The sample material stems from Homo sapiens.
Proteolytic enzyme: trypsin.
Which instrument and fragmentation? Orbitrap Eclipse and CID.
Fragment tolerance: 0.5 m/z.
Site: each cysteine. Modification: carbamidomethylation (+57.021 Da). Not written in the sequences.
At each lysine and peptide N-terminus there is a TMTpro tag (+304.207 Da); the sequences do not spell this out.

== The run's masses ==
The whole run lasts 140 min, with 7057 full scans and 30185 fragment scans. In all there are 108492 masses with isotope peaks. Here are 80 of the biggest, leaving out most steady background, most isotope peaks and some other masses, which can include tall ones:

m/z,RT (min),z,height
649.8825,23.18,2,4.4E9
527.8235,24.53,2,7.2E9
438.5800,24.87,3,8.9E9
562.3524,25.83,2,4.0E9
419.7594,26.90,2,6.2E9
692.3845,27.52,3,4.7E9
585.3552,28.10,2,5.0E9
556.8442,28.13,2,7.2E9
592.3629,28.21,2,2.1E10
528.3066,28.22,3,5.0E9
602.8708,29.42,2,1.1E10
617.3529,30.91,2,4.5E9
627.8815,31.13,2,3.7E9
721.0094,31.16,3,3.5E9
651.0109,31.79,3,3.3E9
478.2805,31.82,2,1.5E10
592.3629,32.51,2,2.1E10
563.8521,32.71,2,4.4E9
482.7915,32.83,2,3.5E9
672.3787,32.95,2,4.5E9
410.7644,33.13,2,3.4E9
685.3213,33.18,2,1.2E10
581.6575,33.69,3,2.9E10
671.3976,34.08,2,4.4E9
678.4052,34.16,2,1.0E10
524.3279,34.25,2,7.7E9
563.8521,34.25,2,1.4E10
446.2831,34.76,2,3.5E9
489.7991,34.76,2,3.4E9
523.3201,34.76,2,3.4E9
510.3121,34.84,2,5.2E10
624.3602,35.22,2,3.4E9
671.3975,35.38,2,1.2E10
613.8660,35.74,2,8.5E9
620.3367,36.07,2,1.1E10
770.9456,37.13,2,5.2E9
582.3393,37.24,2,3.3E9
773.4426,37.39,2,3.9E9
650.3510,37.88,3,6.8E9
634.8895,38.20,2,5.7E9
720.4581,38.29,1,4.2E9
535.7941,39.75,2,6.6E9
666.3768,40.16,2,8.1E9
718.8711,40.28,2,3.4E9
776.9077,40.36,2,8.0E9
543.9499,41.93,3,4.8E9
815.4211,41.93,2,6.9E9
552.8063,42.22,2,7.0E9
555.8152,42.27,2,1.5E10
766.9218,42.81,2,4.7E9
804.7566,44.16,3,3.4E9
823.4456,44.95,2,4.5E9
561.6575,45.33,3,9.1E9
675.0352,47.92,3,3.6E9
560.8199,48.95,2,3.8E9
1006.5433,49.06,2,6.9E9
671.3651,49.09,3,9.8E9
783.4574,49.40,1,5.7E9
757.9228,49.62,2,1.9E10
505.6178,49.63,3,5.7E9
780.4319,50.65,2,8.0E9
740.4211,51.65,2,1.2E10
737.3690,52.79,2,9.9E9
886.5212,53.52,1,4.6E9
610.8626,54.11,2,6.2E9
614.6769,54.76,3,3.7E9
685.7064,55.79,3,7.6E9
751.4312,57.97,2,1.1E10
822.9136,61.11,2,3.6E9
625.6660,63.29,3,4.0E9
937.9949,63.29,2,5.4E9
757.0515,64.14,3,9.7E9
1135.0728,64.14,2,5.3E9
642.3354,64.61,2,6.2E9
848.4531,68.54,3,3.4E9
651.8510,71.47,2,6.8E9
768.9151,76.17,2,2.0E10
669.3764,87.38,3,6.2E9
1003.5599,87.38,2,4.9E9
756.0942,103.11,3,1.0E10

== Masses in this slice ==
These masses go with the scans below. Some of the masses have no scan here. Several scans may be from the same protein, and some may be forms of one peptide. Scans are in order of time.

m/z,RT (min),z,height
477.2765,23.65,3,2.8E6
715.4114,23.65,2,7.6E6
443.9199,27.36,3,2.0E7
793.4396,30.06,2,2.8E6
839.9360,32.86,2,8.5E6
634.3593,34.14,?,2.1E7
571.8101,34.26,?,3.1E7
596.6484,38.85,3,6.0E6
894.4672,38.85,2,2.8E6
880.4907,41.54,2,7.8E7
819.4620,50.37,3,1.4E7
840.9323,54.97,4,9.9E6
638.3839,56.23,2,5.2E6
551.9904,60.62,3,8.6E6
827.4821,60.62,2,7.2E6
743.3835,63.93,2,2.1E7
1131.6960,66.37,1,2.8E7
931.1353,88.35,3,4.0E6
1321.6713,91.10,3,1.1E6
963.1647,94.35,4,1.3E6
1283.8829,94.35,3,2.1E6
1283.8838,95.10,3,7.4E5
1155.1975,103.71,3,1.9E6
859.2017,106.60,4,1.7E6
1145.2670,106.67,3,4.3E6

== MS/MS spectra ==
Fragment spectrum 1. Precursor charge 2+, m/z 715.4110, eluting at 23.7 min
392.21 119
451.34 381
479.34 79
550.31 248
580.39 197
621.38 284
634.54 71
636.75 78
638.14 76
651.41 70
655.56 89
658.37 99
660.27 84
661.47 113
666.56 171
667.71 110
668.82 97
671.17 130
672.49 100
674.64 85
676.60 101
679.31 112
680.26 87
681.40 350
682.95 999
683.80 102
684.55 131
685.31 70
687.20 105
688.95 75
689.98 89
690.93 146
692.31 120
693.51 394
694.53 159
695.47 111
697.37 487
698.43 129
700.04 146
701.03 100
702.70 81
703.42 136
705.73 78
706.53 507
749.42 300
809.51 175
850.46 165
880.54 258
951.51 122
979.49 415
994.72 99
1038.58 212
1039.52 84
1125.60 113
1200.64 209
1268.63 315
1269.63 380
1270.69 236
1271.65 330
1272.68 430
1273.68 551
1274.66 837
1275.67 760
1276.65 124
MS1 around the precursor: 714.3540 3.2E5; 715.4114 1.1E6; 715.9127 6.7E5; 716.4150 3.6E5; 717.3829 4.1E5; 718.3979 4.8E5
Peak identities:
- b1, 392.21
- y1 or a2, 451.34
- b2, 479.34
- b3, 550.31
- y2, 580.39
- b4, 621.38
- y3, 681.40
- parent-18(2+), 706.53
- b5, 749.42
- y4, 809.51
- b6, 850.46
- y5, 880.54
- y6, 951.51
- b7, 979.49
- y7, 1038.58
- y7 isotope, 1039.52
Plausible peptides:
* SSAAQTEK - secure
From: Glutaryl-CoA dehydrogenase, mitochondrial (GCDH, Q92947)

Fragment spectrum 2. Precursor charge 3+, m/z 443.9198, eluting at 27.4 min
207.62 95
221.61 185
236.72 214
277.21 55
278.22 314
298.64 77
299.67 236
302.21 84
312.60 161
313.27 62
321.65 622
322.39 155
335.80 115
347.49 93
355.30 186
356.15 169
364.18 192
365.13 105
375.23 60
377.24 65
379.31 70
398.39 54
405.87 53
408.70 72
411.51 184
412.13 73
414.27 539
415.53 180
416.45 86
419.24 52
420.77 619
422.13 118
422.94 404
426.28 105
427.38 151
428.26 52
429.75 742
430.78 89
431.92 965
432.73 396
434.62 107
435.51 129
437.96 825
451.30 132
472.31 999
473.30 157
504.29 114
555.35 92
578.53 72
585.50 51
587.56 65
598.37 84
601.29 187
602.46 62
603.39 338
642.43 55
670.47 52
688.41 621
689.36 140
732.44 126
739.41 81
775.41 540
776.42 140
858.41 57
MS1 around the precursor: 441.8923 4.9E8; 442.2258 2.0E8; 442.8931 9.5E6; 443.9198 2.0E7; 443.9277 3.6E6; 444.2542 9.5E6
Peak identities:
- b1(2+), 221.61
- y4(2+), 236.72
- b2(2+), 278.22
- b3(2+), 321.65
- y3, 375.23
- y7-18(2+), 379.31
- a1, 414.27
- b5-18(2+), 420.77
- b5(2+), 429.75
- parent-18(3+), 437.96
- y4, 472.31
- y4 isotope, 473.30
- b2, 555.35
- b8(2+), 578.53
- y5, 601.29
- y5 isotope, 602.46
- b3, 642.43
- y6-18, 670.47
- y6, 688.41
- y6 isotope, 689.36
- y7, 775.41
- y7 isotope, 776.42
- b5, 858.41
Plausible peptides:
* HLSSEPLSR - secure
From: NADH-ubiquinone oxidoreductase chain 4 (MT-ND4, P03905)

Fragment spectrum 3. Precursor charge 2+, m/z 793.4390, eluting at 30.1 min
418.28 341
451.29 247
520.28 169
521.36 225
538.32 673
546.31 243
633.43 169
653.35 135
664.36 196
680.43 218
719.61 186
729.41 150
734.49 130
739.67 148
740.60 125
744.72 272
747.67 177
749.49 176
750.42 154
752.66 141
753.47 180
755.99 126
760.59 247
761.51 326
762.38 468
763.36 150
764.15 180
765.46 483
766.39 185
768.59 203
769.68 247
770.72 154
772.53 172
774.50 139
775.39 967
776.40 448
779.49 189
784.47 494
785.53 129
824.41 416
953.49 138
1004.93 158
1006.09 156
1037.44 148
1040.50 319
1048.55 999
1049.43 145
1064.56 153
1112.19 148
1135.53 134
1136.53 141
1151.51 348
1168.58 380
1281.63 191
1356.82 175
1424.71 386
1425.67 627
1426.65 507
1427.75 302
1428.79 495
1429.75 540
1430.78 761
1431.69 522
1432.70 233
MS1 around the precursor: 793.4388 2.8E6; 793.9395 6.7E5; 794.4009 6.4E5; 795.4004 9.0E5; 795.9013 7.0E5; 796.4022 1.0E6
Peak identities:
- b1, 418.28
- y1, 451.29
- y2-18, 520.28
- y2, 538.32
- b2, 546.31
- b3, 633.43
- y3, 653.35
- b4, 762.38
- b4 isotope, 763.36
- parent-18(2+), 784.47
- y5, 824.41
- y6, 953.49
- y7, 1040.50
- b7, 1048.55
- b7 isotope, 1049.43
- b8, 1135.53
- y8, 1168.58
Plausible peptides:
* IQSEGNDSK - secure
From: Coiled-coil domain-containing protein 82 (CCDC82, Q8N4S0)

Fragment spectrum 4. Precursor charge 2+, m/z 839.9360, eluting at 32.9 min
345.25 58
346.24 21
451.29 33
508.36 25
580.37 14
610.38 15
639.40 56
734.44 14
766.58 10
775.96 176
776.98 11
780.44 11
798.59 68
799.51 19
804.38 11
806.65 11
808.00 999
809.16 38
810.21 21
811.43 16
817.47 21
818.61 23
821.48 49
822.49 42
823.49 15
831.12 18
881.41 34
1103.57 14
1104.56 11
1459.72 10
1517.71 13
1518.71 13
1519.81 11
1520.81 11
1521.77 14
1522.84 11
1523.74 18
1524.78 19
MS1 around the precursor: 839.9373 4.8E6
Peak identities:
- y1, 451.29
- y2, 580.37
- y4, 798.59
- y4 isotope, 799.51
- b6, 881.41
Plausible peptides:
* GM(+15.99)GSLDAM(+15.99)EK - probable
From: Inosine-5'-monophosphate dehydrogenase 1 (IMPDH1, P20839)

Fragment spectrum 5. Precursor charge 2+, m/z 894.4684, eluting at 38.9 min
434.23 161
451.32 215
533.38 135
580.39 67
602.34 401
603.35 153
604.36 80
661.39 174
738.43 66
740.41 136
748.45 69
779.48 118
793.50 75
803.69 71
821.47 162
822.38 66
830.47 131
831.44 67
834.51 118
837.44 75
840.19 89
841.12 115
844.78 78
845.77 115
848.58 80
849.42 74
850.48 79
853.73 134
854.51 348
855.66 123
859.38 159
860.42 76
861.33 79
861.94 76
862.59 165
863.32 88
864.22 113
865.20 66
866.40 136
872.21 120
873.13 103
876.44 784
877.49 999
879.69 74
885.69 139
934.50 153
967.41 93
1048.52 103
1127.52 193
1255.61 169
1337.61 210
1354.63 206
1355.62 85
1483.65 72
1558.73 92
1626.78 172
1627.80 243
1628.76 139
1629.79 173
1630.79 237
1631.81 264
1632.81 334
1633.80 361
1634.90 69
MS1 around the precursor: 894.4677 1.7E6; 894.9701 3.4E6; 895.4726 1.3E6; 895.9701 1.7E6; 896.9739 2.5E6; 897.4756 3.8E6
Peak identities:
- b1, 434.23
- y1, 451.32
- b2, 533.38
- y2, 580.39
- b3, 661.39
- y3, 740.41
- a4, 793.50
- b4, 821.47
- b4 isotope, 822.38
- y4-17, 837.44
- y4, 854.51
- y4 isotope, 855.66
- parent-18(2+), 885.69
- b5, 934.50
- y5, 967.41
- b6, 1048.52
- y6, 1127.52
- y7, 1255.61
- b8, 1337.61
- y8, 1354.63
- y8 isotope, 1355.62
Plausible peptides:
* EVQCINCEK - secure
From: RING finger and CHY zinc finger domain-containing protein 1 (RCHY1, Q96PM5)

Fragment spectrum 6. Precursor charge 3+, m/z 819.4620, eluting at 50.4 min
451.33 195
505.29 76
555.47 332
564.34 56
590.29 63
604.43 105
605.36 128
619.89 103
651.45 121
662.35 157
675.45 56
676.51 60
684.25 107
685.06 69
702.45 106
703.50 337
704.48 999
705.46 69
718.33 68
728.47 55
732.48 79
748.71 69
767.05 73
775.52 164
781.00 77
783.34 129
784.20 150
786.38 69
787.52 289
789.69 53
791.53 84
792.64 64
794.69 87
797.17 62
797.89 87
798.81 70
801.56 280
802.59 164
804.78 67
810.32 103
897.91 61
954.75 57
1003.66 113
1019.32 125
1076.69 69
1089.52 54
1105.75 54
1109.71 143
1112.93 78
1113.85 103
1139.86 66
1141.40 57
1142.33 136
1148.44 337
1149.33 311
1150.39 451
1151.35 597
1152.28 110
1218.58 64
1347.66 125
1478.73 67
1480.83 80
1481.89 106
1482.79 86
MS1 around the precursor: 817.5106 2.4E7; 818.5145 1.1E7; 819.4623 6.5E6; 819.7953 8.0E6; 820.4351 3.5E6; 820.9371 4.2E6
Peak identities:
- y1, 451.33
- a2, 505.29
- y4(2+), 555.47
- y5(2+), 619.89
- b3, 662.35
- y6-18(2+), 675.45
- y6(2+), 684.25
- b4, 775.52
- b11(2+), 787.52
- y10(2+), 897.91
- b12(2+), 1003.66
- y12(2+), 1019.32
- b7, 1089.52
- y4, 1109.71
- b8, 1218.58
- b9, 1347.66
Plausible peptides:
* DLEINAEEEPEKK - secure
From: Ankyrin-3 (ANK3, Q12955)

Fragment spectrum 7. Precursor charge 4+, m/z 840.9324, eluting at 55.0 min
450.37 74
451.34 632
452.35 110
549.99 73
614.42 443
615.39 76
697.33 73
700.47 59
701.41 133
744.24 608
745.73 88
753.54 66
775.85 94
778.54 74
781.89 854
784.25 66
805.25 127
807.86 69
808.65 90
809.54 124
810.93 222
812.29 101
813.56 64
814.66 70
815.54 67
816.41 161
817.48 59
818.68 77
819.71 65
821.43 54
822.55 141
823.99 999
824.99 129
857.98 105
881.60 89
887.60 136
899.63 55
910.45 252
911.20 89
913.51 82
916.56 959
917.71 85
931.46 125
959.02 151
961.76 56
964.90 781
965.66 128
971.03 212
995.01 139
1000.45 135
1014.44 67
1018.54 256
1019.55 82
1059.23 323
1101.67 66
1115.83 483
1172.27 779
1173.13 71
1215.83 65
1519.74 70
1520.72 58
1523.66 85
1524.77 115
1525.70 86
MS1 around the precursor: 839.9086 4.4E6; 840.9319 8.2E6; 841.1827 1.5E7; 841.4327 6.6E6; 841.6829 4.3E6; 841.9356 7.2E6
Peak identities:
- y1, 451.34
- y1 isotope, 452.35
- y2, 614.42
- y2 isotope, 615.39
- y3, 701.41
- y12(2+), 809.54
- y4, 816.41
- y4 isotope, 817.48
- b12(2+), 823.99
- y13(2+), 857.98
- y5-18, 913.51
- y5, 931.46
- b16(2+), 995.01
- y6-18, 1000.45
- y6, 1018.54
- y6 isotope, 1019.55
- b17(2+), 1059.23
- y17(2+), 1101.67
- b18(2+), 1115.83
- b19(2+), 1172.27
- b20(2+), 1215.83
Plausible peptides:
* VNTPVSQEEDSRPSSAQLISDDSYK - secure
From: Ankyrin-3 (ANK3, Q12955)

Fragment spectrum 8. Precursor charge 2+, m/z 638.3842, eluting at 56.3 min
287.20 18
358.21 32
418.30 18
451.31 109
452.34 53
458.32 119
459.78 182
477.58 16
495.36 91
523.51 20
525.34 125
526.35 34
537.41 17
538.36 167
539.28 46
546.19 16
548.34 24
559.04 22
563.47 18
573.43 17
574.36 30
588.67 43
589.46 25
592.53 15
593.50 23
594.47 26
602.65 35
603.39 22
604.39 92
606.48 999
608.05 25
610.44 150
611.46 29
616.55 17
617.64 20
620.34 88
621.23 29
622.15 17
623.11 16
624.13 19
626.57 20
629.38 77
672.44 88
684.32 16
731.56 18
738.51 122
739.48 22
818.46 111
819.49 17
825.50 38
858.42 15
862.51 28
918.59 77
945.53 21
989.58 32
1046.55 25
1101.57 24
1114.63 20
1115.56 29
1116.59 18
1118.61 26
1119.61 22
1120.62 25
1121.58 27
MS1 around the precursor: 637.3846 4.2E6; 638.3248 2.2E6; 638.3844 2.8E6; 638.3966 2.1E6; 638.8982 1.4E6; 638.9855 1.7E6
Peak identities:
- y4, 458.32
- b3, 604.39
- parent-18(2+), 629.38
- y6, 672.44
- b5, 818.46
- b5 isotope, 819.49
- b8, 1101.57
Plausible peptides:
* ALDVN(+0.98)VALR - outside chance
From: Retinol-binding protein 1 (RBP1, P09455), if the peptide is right

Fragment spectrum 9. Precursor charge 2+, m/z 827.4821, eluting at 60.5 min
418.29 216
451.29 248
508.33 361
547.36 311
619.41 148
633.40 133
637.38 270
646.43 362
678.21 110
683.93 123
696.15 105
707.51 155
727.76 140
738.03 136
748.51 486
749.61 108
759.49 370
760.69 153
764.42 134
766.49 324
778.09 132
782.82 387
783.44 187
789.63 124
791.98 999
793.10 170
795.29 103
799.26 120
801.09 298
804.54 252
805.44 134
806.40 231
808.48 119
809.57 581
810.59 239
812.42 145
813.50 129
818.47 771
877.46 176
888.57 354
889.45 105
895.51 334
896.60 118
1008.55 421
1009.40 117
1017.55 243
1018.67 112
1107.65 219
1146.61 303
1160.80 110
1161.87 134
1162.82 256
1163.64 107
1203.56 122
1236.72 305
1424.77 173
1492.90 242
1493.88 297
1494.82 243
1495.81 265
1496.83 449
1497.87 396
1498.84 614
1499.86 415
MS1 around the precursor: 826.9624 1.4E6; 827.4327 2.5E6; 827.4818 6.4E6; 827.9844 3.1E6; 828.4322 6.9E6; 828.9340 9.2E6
Peak identities:
- b1, 418.29
- y1, 451.29
- y2, 508.33
- b2, 547.36
- y3-18, 619.41
- y3, 637.38
- b3, 646.43
- b4, 759.49
- b4 isotope, 760.69
- y4, 766.49
- parent-18(2+), 818.47
- y5-18, 877.46
- b5, 888.57
- b5 isotope, 889.45
- y5, 895.51
- y5 isotope, 896.60
- y6, 1008.55
- y6 isotope, 1009.40
- b6, 1017.55
- b6 isotope, 1018.67
- y7, 1107.65
- b7, 1146.61
- b8, 1203.56
- y8, 1236.72
Plausible peptides:
* LEVIEEEGK - secure
From: Ankyrin-3 (ANK3, Q12955)

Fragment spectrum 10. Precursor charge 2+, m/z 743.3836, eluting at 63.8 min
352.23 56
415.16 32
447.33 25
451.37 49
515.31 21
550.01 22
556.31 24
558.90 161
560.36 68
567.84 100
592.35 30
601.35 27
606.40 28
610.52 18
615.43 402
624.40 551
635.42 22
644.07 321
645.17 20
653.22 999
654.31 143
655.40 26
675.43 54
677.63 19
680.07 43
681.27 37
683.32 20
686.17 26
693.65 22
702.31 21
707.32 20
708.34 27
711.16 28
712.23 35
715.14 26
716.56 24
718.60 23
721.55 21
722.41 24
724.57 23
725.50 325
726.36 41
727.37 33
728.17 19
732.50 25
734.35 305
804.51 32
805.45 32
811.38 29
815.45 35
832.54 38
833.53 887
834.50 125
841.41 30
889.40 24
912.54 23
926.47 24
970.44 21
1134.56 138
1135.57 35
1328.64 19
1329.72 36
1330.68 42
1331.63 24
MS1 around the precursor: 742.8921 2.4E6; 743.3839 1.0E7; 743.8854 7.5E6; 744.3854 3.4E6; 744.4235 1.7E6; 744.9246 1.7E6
Peak identities:
- y3, 352.23
- b2, 447.33
- y5, 556.31
- b3, 560.36
- y6, 653.22
- y6 isotope, 654.31
- b4, 675.43
- b5, 732.50
- parent-18(2+), 734.35
- y8, 811.38
- b6-18, 815.45
- b6, 833.53
- b6 isotope, 834.50
- b7-18, 912.54
- y9, 926.47
- b9, 1134.56
- b9 isotope, 1135.57
Plausible peptides:
* AALDGTPGM(+15.99)IGY - probable
* AALDGTP(+15.99)GMIGY - outside chance
Too few site-determining ions to place the modification firmly.
From: Dihydropteridine reductase (QDPR, P09417)

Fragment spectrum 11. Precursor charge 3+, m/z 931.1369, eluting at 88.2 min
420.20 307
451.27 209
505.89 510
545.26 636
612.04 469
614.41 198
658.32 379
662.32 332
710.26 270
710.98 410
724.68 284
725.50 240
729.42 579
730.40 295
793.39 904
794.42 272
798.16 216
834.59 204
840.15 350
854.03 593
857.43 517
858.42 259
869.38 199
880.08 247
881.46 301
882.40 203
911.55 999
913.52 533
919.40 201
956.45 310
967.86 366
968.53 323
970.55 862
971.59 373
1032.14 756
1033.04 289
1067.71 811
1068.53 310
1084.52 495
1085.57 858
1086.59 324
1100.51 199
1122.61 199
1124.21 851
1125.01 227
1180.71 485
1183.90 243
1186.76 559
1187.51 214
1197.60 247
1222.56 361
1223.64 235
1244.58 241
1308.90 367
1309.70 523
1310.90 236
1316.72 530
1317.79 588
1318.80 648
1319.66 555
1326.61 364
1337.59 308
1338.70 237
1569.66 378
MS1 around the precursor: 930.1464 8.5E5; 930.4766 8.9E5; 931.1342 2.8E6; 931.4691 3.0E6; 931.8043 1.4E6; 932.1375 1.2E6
Peak identities:
- b1, 420.20
- y4, 545.26
- y10(2+), 612.04
- y5, 658.32
- b3, 662.32
- y17(3+), 710.98
- y6, 729.42
- y6 isotope, 730.40
- b4, 793.39
- b4 isotope, 794.42
- y13(2+), 798.16
- b11(2+), 854.03
- y7, 857.43
- y7 isotope, 858.42
- b12(2+), 911.55
- b5, 956.45
- b13(2+), 967.86
- y8, 970.55
- y8 isotope, 971.59
- b14(2+), 1032.14
- b15(2+), 1067.71
- b6, 1084.52
- y9, 1085.57
- y9 isotope, 1086.59
- b16(2+), 1124.21
- b17(2+), 1180.71
- y19(2+), 1186.76
- b7, 1197.60
- y10, 1222.56
- y10 isotope, 1223.64
- b18(2+), 1244.58
- b8, 1326.61
- y11, 1337.59
- y11 isotope, 1338.70
- b10, 1569.66
Plausible peptides:
* N(+0.98)ELMYQLEQDHDLQAILQER - secure
From: ATP-dependent RNA helicase A (DHX9, Q08211)

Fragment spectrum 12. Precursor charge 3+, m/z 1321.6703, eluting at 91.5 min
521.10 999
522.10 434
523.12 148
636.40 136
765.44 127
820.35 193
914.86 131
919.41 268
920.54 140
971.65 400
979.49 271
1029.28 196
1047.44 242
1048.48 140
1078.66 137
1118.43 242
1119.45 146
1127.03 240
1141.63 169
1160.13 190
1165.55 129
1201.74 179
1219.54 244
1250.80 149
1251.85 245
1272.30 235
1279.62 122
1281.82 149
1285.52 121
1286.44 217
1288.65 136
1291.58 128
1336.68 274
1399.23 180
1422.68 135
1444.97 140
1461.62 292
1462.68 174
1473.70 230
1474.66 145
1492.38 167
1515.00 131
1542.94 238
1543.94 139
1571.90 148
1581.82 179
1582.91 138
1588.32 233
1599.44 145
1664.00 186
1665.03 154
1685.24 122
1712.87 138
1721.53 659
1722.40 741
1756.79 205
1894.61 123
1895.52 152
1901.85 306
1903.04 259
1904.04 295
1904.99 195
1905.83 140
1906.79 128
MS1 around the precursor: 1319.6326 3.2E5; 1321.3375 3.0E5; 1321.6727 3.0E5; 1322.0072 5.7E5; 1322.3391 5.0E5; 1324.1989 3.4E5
Peak identities:
- y3, 636.40
- y4, 765.44
- b4, 820.35
- y14(2+), 914.86
- b5, 919.41
- b5 isotope, 920.54
- y15(2+), 971.65
- y6, 979.49
- y16(2+), 1029.28
- b6, 1047.44
- b6 isotope, 1048.48
- y17(2+), 1078.66
- b7, 1118.43
- b7 isotope, 1119.45
- b18(2+), 1160.13
- y7, 1165.55
- b8, 1219.54
- y8, 1279.62
- y9, 1336.68
- b23(2+), 1399.23
- y23(2+), 1422.68
- b10, 1461.62
- b10 isotope, 1462.68
- y10, 1473.70
- y10 isotope, 1474.66
- b24(2+), 1492.38
- b25(2+), 1542.94
- y26(2+), 1571.90
- b26(2+), 1599.44
- b27(2+), 1664.00
Plausible peptides:
* EEQEVQATLESEEVDLNAGLHGNWTLENAK selected as M+1 - secure
From: ATP-dependent RNA helicase A (DHX9, Q08211)

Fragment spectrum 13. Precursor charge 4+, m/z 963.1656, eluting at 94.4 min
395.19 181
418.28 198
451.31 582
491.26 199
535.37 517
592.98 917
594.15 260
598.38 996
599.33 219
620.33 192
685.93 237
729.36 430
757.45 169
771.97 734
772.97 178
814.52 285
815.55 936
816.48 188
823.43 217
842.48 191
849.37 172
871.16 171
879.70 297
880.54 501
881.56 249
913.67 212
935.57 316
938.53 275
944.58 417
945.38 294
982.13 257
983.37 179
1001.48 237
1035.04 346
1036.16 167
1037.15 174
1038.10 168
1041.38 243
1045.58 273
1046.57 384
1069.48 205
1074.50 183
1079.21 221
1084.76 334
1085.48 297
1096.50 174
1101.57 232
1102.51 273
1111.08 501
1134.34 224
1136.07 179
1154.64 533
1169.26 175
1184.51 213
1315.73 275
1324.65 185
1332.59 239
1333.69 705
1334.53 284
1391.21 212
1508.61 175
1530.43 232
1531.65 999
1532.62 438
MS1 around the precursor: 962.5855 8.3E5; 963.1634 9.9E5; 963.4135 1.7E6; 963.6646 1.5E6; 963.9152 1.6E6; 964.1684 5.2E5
Peak identities:
- y1, 451.31
- b1, 491.26
- y6(2+), 535.37
- y7(2+), 592.98
- y2, 598.38
- y2 isotope, 599.33
- b2, 620.33
- y8(2+), 685.93
- y3, 729.36
- y10(2+), 771.97
- y11(2+), 815.55
- b5, 849.37
- b14-18(2+), 935.57
- y13(2+), 938.53
- b14(2+), 944.58
- y14(2+), 982.13
- b16(2+), 1045.58
- y15(2+), 1046.57
- y6, 1069.48
- b17(2+), 1111.08
- b18(2+), 1154.64
- y7, 1184.51
- b21-18(2+), 1324.65
- b21(2+), 1333.69
- b22(2+), 1391.21
- b11, 1530.43
Plausible peptides:
* WEGGDSNSDDYDLESDMSN(+0.98)GWDPNEMFK - probable
From: Ataxin-2-like protein (ATXN2L, Q8WWM7)

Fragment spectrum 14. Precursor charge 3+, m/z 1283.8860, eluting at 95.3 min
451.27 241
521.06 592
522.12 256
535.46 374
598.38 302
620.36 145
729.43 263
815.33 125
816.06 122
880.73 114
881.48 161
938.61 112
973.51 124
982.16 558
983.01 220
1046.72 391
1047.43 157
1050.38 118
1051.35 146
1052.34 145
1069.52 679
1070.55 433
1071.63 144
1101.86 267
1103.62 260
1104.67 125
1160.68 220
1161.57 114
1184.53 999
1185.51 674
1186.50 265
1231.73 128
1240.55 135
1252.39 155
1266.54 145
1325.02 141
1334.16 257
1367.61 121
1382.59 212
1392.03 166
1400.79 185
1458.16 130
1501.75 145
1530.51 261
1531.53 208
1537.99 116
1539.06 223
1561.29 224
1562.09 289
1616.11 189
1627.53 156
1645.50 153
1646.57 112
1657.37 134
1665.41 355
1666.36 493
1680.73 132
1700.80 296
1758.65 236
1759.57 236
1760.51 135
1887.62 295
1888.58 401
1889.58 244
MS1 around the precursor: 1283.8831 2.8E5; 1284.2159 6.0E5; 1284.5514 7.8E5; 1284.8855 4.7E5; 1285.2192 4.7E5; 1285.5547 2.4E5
Same neutral mass as scan 13, in a different charge state. Recurring here: that scan's y3, y6, y6(2+), y7, y11(2+), y13(2+), y14(2+) and y15(2+).
Peak identities:
- y1, 451.27
- y6(2+), 535.46
- y2, 598.38
- b2, 620.36
- y3, 729.43
- y11(2+), 815.33
- y13(2+), 938.61
- y14(2+), 982.16
- y15(2+), 1046.72
- b7, 1050.38
- y6, 1069.52
- y6 isotope, 1070.55
- b17-18(2+), 1101.86
- y17(2+), 1160.68
- y7, 1184.53
- y7 isotope, 1185.51
- b20(2+), 1240.55
- b9, 1252.39
- b10, 1367.61
- y21(2+), 1400.79
- b11, 1530.51
- b11 isotope, 1531.53
- b25(2+), 1561.29
- y26(2+), 1616.11
- b12-18, 1627.53
- b12, 1645.50
- b12 isotope, 1646.57
- b13, 1758.65
- b13 isotope, 1759.57
- b14, 1887.62
- b14 isotope, 1888.58
Plausible peptides:
* WEGGDSNSDDYDLESDMSN(+0.98)GWDPNEMFK - probable
From: Ataxin-2-like protein (ATXN2L, Q8WWM7)

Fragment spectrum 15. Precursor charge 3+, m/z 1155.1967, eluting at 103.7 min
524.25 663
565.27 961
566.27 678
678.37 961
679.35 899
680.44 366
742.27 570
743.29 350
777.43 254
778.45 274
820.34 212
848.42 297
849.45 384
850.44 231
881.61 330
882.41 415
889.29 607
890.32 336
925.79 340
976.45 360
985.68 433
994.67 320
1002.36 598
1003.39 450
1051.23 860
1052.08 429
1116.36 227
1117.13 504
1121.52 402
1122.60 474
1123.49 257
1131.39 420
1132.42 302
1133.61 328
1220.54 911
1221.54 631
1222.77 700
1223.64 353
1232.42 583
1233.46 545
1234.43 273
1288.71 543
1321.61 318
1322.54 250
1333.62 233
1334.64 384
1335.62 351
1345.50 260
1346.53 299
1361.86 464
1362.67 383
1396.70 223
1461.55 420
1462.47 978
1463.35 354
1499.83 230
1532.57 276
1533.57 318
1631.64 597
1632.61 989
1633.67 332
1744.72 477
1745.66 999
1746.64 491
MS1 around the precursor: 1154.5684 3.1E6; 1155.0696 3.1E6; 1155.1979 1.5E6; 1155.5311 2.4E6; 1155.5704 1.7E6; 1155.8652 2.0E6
Peak identities:
- y4, 524.25
- b3, 678.37
- y6, 742.27
- y6 isotope, 743.29
- b5, 820.34
- y7, 889.29
- y7 isotope, 890.32
- b16(2+), 994.67
- y8, 1002.36
- y8 isotope, 1003.39
- b18(2+), 1116.36
- b8, 1121.52
- y19(2+), 1122.60
- y9, 1131.39
- y9 isotope, 1132.42
- b9, 1220.54
- b9 isotope, 1221.54
- y10, 1232.42
- y10 isotope, 1233.46
- b10, 1321.61
- y11, 1345.50
- b22(2+), 1361.86
Plausible peptides:
* EEDAASTLVTGSEYETMLTEIM(+15.99)SMGYER - probable
From: UV excision repair protein RAD23 homolog A (RAD23A, P54725)

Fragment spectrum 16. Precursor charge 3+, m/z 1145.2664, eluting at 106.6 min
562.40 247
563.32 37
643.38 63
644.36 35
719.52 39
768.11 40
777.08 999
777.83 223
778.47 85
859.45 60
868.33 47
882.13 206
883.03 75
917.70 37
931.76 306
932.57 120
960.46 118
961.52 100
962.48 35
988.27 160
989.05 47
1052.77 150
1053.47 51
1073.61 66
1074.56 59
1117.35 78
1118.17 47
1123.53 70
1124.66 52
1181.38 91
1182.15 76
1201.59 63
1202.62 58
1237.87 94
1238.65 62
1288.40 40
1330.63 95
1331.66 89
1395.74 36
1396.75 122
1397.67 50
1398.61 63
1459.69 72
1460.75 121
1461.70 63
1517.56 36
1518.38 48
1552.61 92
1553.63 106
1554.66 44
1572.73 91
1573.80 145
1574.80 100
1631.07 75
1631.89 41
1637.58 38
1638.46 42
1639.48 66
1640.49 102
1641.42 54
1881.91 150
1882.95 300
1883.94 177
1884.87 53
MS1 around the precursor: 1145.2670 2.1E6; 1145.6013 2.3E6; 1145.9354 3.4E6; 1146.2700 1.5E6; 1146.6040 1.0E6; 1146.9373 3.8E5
Peak identities:
- b7(2+), 562.40
- y5, 643.38
- b10(2+), 777.08
- y13-18(2+), 777.83
- y7, 859.45
- b12(2+), 882.13
- b13(2+), 931.76
- y8, 960.46
- b14(2+), 988.27
- b15(2+), 1052.77
- y9, 1073.61
- b7, 1123.53
- b7 isotope, 1124.66
- b17(2+), 1181.38
- y10, 1201.59
- y10 isotope, 1202.62
- b18(2+), 1237.87
- y11, 1330.63
- y11 isotope, 1331.66
- y12, 1459.69
- b22(2+), 1460.75
- b10, 1552.61
- b10 isotope, 1553.63
- y13, 1572.73
- b24(2+), 1573.80
- y16, 1881.91
Plausible peptides:
* SSRPEFDWQDPLVLEEQLTTDEILIR - secure
From: Glutaryl-CoA dehydrogenase, mitochondrial (GCDH, Q92947)

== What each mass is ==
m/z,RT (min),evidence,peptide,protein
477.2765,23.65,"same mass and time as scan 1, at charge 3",SSAAQTEK,GCDH
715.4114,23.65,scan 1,SSAAQTEK,GCDH
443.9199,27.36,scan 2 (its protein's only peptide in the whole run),HLSSEPLSR,MT-ND4 (rests on one peptide)
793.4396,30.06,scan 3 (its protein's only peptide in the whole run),IQSEGNDSK,CCDC82 (rests on one peptide)
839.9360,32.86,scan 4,GM(+15.99)GSLDAM(+15.99)EK,IMPDH1
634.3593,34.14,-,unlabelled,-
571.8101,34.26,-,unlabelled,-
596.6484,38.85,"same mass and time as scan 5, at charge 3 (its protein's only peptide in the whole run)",EVQCINCEK,RCHY1 (rests on one peptide)
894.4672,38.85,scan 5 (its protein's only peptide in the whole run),EVQCINCEK,RCHY1 (rests on one peptide)
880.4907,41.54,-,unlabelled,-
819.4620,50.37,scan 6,DLEINAEEEPEKK,ANK3
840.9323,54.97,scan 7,VNTPVSQEEDSRPSSAQLISDDSYK,ANK3
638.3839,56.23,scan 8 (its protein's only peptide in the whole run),ALDVN(+0.98)VALR (only a guess),"RBP1, if the peptide is right (rests on one peptide)"
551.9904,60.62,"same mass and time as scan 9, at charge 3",LEVIEEEGK,ANK3
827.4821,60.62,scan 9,LEVIEEEGK,ANK3
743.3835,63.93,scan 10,AALDGTPGM(+15.99)IGY (site uncertain),QDPR
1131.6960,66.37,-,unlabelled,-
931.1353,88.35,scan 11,N(+0.98)ELMYQLEQDHDLQAILQER,DHX9
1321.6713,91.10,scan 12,EEQEVQATLESEEVDLNAGLHGNWTLENAK selected as M+1,DHX9
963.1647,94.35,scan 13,WEGGDSNSDDYDLESDMSN(+0.98)GWDPNEMFK,ATXN2L
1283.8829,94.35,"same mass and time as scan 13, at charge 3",WEGGDSNSDDYDLESDMSN(+0.98)GWDPNEMFK,ATXN2L
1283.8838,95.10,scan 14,WEGGDSNSDDYDLESDMSN(+0.98)GWDPNEMFK,ATXN2L
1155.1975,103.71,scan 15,EEDAASTLVTGSEYETMLTEIM(+15.99)SMGYER,RAD23A
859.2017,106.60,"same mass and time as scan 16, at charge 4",SSRPEFDWQDPLVLEEQLTTDEILIR,GCDH
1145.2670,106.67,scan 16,SSRPEFDWQDPLVLEEQLTTDEILIR,GCDH

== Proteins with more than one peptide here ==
- Scans 1 and 16: 2 peptides of Glutaryl-CoA dehydrogenase, mitochondrial (GCDH, Q92947). These scans cover residues 25-32 and 43-68 of its 438 residues.
- Scans 6, 7 and 9: 3 peptides of Ankyrin-3 (ANK3, Q12955). These scans cover residues 13-25, 2412-2436 and 3464-3472 of its 4377 residues.
- Scans 11 and 12: 2 peptides of ATP-dependent RNA helicase A (DHX9, Q08211). These scans cover residues 153-182 and 366-385 of its 1270 residues.